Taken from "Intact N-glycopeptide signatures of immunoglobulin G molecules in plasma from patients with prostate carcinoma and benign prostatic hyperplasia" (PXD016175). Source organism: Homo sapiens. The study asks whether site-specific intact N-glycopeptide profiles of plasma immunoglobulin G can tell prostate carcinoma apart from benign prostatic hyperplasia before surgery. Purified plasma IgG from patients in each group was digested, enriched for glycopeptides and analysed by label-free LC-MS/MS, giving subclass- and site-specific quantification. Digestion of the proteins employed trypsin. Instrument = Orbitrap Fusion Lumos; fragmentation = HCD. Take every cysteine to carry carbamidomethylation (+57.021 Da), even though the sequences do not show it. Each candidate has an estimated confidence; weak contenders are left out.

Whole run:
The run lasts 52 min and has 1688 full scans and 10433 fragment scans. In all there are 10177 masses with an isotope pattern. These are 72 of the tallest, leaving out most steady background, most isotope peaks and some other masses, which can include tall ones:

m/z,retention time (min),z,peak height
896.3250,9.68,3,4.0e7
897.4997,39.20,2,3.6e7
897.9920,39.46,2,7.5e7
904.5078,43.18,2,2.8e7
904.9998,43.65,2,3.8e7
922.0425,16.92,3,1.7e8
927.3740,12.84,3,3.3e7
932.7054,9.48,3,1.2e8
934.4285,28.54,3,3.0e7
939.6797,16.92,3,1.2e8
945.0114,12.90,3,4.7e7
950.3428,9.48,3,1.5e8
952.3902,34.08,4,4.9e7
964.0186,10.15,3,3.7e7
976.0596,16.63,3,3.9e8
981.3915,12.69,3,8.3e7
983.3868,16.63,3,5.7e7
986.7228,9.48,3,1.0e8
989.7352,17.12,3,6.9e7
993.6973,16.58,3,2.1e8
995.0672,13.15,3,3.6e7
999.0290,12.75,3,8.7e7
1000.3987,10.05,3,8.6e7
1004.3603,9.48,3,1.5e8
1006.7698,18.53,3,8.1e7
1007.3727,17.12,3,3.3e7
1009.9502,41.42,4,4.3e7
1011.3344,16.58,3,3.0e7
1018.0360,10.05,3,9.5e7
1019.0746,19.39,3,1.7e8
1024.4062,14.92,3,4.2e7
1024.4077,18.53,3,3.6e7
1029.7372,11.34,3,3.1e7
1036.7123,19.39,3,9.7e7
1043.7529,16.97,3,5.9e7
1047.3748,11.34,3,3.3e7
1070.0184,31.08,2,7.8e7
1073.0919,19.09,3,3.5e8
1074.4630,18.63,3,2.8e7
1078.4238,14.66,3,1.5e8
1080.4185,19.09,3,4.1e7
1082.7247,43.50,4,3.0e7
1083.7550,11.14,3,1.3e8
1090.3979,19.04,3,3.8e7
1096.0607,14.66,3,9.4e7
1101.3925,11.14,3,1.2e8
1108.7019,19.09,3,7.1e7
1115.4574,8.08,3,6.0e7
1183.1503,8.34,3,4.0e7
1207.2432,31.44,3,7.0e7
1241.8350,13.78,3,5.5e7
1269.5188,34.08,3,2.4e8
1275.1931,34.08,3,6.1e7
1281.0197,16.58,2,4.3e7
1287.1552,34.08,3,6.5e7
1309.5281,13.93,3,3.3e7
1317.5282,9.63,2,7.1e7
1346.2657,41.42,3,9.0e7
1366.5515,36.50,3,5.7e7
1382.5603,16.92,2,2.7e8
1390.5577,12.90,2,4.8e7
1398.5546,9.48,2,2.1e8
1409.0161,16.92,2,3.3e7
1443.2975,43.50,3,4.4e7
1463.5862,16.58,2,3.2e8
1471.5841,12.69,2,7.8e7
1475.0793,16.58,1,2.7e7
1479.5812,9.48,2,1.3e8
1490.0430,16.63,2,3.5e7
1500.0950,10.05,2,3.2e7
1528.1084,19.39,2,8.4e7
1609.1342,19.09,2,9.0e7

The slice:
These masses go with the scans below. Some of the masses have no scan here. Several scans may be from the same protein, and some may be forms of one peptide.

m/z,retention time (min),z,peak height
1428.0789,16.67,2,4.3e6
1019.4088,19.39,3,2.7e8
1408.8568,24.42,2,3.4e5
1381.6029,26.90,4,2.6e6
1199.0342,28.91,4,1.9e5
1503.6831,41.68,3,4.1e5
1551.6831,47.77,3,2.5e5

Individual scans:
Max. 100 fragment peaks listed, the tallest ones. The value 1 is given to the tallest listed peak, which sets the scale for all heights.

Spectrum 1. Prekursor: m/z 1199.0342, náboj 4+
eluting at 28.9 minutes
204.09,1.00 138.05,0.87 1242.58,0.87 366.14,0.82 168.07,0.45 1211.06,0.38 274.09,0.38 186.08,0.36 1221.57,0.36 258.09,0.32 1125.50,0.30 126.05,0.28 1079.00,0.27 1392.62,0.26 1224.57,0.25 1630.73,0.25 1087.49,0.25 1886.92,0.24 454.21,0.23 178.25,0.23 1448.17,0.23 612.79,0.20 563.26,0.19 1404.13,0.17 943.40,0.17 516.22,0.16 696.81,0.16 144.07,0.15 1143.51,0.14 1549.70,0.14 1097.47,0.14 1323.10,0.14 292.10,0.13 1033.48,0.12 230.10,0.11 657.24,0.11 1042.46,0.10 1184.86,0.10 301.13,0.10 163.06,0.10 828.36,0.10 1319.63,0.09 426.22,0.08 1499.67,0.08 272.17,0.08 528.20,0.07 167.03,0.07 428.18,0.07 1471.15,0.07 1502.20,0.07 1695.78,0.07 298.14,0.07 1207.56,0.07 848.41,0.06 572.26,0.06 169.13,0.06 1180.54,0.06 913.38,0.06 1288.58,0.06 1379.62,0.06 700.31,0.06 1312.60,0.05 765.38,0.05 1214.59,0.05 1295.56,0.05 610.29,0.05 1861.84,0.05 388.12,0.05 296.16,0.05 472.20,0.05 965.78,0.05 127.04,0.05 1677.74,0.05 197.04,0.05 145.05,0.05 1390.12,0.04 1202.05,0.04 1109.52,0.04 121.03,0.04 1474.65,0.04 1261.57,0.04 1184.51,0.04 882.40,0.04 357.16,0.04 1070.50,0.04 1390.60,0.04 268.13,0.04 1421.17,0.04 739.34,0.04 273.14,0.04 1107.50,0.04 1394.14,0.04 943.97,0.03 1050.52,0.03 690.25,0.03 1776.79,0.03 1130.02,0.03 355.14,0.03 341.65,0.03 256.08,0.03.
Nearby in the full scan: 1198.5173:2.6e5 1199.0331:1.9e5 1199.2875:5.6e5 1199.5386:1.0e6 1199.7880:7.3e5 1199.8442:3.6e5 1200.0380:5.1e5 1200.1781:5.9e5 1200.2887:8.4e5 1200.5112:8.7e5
Peptide call: none found

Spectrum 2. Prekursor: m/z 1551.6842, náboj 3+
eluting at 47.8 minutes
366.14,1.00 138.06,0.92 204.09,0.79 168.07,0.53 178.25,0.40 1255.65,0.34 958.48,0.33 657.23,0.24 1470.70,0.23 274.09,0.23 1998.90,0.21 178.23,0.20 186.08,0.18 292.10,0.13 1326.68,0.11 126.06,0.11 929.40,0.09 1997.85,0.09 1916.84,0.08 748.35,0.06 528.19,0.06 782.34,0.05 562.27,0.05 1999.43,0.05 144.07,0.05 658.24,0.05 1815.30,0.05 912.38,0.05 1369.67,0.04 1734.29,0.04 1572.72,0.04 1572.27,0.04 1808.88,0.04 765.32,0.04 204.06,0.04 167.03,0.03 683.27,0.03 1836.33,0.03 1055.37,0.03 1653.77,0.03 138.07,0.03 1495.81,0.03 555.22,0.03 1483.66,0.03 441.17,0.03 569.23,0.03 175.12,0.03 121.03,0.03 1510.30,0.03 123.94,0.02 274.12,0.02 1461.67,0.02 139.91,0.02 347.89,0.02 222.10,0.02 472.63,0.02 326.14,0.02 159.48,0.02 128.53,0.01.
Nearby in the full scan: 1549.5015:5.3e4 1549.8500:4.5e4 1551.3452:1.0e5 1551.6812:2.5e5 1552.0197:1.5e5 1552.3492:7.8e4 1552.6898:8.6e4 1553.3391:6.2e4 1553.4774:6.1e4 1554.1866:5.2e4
Peptide call: NPNNDQVFPN(HexNAc4Hex5NeuAc1)GTLAPSIPIWGGSWR with an M+2 precursor - 90%
Source protein: IgGFc-binding protein (FCGBP, Q9Y6R7)
Peak annotations: oxonium HexNAc fragment at 138.06, oxonium HexNAc fragment at 144.07, oxonium HexNAc-2H2O at 168.07, y1 at 175.12, oxonium HexNAc-H2O at 186.08, oxonium HexNAc at 204.09, oxonium NeuAc-H2O at 274.09, oxonium NeuAc at 292.10, b3 at 326.14, oxonium HexHexNAc at 366.14, int(PNND) at 441.17, oxonium Hex2HexNAc at 528.19, b5 at 555.22, y5 at 562.27, int(PNNDQ) at 569.23, oxonium HexHexNAcNeuAc at 657.23, b6 at 683.27, y6 at 748.35, b7-NH3 at 765.32, b7 at 782.34, b8-NH3 at 912.38, b8 at 929.40, y8 at 958.48, y11 at 1255.65, y12 at 1326.68, Y1++ at 1470.70, Y2++ at 1572.27, Y4++ at 1734.29

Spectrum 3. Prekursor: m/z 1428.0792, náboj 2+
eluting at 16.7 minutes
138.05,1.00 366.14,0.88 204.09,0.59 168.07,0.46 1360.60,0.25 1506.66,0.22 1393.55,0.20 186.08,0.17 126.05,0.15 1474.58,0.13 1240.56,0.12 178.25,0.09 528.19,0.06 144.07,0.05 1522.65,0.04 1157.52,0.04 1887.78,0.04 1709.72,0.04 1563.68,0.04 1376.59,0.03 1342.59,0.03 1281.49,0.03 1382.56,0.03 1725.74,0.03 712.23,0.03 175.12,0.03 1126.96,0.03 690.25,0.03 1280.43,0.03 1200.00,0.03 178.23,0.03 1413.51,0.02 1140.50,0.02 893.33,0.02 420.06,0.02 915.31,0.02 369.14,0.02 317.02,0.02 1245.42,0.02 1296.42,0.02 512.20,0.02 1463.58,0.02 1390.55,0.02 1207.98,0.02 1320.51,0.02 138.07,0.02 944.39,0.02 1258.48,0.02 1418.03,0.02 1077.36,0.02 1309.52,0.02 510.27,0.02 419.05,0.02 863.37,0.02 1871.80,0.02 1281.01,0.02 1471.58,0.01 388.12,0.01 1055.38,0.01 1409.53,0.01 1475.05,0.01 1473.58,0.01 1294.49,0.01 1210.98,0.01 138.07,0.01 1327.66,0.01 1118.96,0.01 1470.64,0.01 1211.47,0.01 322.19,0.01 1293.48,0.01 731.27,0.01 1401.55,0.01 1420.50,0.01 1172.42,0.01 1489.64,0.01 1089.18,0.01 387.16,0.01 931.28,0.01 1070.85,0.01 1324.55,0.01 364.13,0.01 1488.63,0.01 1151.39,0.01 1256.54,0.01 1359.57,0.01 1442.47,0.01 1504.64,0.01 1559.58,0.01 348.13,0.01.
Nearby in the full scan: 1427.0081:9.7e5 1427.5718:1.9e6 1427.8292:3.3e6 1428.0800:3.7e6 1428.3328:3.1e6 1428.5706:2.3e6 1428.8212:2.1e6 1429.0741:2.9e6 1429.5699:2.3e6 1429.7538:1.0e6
Peptide call: EEQFNSTFR, glycosylated (about 1696 Da of glycan, composition uncertain), taking the precursor as the M+2 isotope peak - 90%
Source protein: Immunoglobulin heavy constant gamma 2 (IGHG2, P01859)
Peak annotations: oxonium HexNAc fragment at 138.05, oxonium HexNAc fragment at 144.07, oxonium HexNAc-2H2O at 168.07, y1 at 175.12, oxonium HexNAc-H2O at 186.08, oxonium HexNAc at 204.09, y2 at 322.19, oxonium HexHexNAc at 366.14, b3-H2O at 369.14, b3 at 387.16, y4 at 510.27, oxonium HexHexNAcFuc at 512.20, oxonium Hex2HexNAc at 528.19, Y3++ at 863.37, Y4++ at 944.39, Y0 at 1157.52, Y1 at 1360.60, Y1+Fuc at 1506.66, Y2 at 1563.68, Y2+Fuc at 1709.72, Y3 at 1725.74, Y4 at 1887.78

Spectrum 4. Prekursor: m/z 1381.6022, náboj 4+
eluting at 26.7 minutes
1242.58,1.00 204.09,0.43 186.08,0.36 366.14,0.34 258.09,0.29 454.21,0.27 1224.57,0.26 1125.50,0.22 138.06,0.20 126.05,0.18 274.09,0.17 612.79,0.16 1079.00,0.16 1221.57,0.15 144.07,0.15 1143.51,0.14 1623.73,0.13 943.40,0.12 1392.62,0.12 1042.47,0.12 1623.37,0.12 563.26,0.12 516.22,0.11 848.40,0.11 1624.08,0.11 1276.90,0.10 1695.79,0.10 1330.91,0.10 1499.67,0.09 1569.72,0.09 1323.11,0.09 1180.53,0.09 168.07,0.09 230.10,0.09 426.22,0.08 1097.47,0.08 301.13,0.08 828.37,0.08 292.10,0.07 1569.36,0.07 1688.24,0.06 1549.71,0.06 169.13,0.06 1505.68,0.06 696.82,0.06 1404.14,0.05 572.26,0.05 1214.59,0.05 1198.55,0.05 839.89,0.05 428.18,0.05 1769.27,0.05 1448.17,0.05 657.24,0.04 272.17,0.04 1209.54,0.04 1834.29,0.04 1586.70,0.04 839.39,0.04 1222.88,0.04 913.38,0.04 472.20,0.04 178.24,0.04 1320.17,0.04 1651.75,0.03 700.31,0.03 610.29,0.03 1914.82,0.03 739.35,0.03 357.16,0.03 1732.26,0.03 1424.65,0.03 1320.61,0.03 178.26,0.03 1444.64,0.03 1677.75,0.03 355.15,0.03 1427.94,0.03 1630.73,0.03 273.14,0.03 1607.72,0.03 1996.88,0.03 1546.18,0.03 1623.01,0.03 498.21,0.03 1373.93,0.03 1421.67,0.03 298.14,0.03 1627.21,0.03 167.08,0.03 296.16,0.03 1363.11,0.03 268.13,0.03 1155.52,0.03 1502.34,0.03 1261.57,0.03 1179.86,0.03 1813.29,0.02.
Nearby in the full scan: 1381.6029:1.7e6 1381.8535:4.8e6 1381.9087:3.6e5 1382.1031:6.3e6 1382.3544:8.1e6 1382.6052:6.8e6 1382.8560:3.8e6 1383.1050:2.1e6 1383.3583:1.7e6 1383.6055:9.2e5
Peptide call: unknown

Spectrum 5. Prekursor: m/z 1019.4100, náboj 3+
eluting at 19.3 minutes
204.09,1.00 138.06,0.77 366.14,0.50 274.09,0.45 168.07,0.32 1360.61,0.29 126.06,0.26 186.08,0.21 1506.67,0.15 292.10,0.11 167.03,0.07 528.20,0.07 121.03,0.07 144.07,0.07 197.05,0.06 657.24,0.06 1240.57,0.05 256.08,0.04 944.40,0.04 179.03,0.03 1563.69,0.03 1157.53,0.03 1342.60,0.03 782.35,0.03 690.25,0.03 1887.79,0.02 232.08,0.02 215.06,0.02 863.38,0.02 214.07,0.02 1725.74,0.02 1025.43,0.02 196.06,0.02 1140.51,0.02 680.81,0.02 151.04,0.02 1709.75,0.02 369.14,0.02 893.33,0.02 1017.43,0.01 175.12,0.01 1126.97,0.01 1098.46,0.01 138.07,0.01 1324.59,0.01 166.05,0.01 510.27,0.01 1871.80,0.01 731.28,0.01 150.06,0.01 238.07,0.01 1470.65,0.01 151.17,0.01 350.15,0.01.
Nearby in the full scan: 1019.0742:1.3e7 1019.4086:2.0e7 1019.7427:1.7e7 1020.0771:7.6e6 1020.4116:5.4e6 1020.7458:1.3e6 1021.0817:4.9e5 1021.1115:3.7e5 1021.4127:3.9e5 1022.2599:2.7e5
Peptide call: EEQFN(HexNAc4Hex4Fuc1NeuAc1)STFR with an M+1 precursor - 90%
Source protein: Immunoglobulin heavy constant gamma 2 (IGHG2, P01859)
Peak annotations: oxonium HexNAc fragment at 138.06, oxonium HexNAc fragment at 144.07, oxonium HexNAc-2H2O at 168.07, y1 at 175.12, oxonium HexNAc-H2O at 186.08, oxonium HexNAc at 204.09, oxonium NeuAc-H2O at 274.09, oxonium NeuAc at 292.10, oxonium HexHexNAc at 366.14, b3-H2O at 369.14, y4 at 510.27, oxonium Hex2HexNAc at 528.20, oxonium HexHexNAcNeuAc at 657.24, Y1++ at 680.81, Y2++ at 782.35, Y3++ at 863.38, Y4++ at 944.40, Y5++ at 1025.43, Y0 at 1157.53, Y1 at 1360.61, Y1+Fuc at 1506.67, Y2 at 1563.69, Y2+Fuc at 1709.75, Y3 at 1725.74, Y4 at 1887.79

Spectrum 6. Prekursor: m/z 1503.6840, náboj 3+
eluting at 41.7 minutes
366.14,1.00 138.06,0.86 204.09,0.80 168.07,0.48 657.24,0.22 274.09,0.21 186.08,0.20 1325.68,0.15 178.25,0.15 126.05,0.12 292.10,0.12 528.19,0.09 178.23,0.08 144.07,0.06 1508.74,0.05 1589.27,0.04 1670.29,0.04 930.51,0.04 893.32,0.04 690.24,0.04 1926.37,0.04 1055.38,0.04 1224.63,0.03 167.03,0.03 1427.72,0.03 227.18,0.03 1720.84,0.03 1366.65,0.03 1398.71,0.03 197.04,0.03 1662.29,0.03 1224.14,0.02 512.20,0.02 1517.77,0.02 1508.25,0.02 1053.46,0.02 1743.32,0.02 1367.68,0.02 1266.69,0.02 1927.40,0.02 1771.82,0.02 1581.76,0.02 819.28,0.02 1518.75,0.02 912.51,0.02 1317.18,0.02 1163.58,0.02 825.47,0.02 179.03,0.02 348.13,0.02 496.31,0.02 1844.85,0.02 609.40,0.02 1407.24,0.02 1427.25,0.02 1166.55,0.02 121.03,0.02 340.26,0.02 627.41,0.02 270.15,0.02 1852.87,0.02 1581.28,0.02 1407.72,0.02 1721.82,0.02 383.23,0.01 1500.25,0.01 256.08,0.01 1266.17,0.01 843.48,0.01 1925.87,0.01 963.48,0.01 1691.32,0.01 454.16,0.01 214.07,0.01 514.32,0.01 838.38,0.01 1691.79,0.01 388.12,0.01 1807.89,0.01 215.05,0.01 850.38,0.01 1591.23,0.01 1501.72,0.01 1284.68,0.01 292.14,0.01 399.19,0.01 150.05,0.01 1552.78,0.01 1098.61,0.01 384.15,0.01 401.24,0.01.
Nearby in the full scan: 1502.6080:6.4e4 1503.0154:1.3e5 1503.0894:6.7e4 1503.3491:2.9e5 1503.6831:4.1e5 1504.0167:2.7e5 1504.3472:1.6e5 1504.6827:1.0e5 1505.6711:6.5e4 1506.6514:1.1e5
Peptide call: LLISSLSESPASVSILSQADN(HexNAc4Hex5Fuc1NeuAc1)TSK with an M+2 precursor - 90%
Source protein: IgGFc-binding protein (FCGBP, Q9Y6R7)
Peak annotations: oxonium HexNAc fragment at 138.06, oxonium HexNAc fragment at 144.07, oxonium HexNAc-2H2O at 168.07, oxonium HexNAc-H2O at 186.08, oxonium HexNAc at 204.09, b2 at 227.18, oxonium NeuAc-H2O at 274.09, oxonium NeuAc at 292.10, b3 at 340.26, oxonium HexHexNAc at 366.14, b5-H2O at 496.31, oxonium HexHexNAcFuc at 512.20, b5 at 514.32, oxonium Hex2HexNAc at 528.19, b6-H2O at 609.40, b6 at 627.41, oxonium HexHexNAcNeuAc at 657.24, b8-H2O at 825.47, b8 at 843.48, y8 at 850.38, b9-H2O at 912.51, b9 at 930.51, y9 at 963.48, b11 at 1098.61, y11 at 1163.58, Y0++ at 1224.14, b13-H2O at 1266.69, b13 at 1284.68, Y1++ at 1325.68, Y1+Fuc++ at 1398.71, Y2++ at 1427.25, Y2+Fuc++ at 1500.25, Y3++ at 1508.25, Y3++ isotope at 1508.74, y15 at 1517.77, Y4++ at 1589.27, Y5++ at 1670.29

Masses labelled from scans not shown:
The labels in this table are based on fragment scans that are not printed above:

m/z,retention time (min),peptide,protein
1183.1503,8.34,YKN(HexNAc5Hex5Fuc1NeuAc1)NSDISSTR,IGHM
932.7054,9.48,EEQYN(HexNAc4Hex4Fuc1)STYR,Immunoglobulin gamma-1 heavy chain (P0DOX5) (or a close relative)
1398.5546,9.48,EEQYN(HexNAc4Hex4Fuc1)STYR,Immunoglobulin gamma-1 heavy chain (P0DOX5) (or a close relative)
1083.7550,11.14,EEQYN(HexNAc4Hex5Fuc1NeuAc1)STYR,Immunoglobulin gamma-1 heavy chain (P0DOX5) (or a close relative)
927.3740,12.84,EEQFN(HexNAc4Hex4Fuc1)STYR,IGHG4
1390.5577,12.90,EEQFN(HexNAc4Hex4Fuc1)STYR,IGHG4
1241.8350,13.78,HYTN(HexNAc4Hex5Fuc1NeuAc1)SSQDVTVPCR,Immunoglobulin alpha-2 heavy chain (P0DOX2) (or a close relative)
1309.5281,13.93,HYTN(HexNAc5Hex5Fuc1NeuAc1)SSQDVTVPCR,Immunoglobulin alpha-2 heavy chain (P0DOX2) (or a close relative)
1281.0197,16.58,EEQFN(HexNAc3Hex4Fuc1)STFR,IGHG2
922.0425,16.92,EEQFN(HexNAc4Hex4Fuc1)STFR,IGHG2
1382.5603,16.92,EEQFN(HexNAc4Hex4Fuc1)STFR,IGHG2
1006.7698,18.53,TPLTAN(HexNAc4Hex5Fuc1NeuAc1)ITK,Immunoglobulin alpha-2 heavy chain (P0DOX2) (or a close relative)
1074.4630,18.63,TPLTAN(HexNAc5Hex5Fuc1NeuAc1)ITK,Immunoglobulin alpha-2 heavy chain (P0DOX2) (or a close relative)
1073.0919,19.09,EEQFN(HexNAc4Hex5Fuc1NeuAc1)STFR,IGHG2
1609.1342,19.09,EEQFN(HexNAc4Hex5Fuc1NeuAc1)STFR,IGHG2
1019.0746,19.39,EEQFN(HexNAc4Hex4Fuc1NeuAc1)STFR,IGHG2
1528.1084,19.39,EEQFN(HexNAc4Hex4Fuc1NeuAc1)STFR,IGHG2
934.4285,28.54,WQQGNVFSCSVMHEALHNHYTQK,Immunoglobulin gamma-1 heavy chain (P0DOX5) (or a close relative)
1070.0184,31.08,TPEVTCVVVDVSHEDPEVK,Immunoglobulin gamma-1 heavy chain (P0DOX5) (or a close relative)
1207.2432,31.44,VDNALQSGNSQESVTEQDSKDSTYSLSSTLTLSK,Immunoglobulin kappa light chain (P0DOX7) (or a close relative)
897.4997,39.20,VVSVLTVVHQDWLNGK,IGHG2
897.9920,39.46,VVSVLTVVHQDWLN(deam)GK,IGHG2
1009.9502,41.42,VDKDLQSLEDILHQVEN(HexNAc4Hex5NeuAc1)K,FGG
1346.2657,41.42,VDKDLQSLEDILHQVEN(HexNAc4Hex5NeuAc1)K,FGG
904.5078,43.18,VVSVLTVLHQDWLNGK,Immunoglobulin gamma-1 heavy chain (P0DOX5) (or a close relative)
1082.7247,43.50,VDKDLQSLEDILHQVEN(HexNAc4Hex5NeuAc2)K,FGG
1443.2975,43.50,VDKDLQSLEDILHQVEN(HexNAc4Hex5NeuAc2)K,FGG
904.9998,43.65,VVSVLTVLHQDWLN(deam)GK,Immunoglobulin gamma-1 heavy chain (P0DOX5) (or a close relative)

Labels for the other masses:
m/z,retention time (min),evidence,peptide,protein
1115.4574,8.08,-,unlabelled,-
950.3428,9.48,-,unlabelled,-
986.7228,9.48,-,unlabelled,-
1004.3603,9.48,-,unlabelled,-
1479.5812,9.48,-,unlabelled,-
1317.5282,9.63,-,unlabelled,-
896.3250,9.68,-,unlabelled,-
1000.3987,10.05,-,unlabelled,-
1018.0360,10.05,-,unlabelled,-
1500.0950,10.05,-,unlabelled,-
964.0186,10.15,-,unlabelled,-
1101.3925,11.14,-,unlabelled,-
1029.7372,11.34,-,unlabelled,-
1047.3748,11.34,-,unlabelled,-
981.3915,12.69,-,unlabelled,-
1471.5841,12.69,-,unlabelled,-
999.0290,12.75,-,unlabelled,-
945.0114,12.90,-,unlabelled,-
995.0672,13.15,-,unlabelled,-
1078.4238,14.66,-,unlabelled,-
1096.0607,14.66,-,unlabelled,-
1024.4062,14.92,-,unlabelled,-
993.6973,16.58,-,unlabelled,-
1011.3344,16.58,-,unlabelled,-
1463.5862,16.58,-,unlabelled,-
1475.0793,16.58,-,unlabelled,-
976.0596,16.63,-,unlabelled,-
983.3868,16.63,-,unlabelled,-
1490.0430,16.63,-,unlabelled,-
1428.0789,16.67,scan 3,"EEQFNSTFR with an N-glycan of about 1696 Da, composition not settled, taking the precursor as the M+2 isotope peak",IGHG2
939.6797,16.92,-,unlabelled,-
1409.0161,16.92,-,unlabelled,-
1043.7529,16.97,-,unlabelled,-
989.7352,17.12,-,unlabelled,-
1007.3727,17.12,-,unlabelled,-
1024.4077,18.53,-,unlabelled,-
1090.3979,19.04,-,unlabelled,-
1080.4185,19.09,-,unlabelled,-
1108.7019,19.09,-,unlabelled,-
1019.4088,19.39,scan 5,EEQFN(HexNAc4Hex4Fuc1NeuAc1)STFR with an M+1 precursor,IGHG2
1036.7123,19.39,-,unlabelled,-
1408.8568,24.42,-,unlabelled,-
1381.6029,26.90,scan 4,unlabelled,-
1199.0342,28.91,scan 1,unlabelled,-
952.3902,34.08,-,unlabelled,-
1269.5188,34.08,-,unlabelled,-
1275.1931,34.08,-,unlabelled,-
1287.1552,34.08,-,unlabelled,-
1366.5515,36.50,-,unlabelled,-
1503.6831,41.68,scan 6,LLISSLSESPASVSILSQADN(HexNAc4Hex5Fuc1NeuAc1)TSK with an M+2 precursor,FCGBP
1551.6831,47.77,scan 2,NPNNDQVFPN(HexNAc4Hex5NeuAc1)GTLAPSIPIWGGSWR with an M+2 precursor,FCGBP

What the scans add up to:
- Scans 2 and 6: 2 peptides of IgGFc-binding protein (FCGBP, Q9Y6R7). These scans cover residues 55-78 and 1821-1845 of its 5405 residues.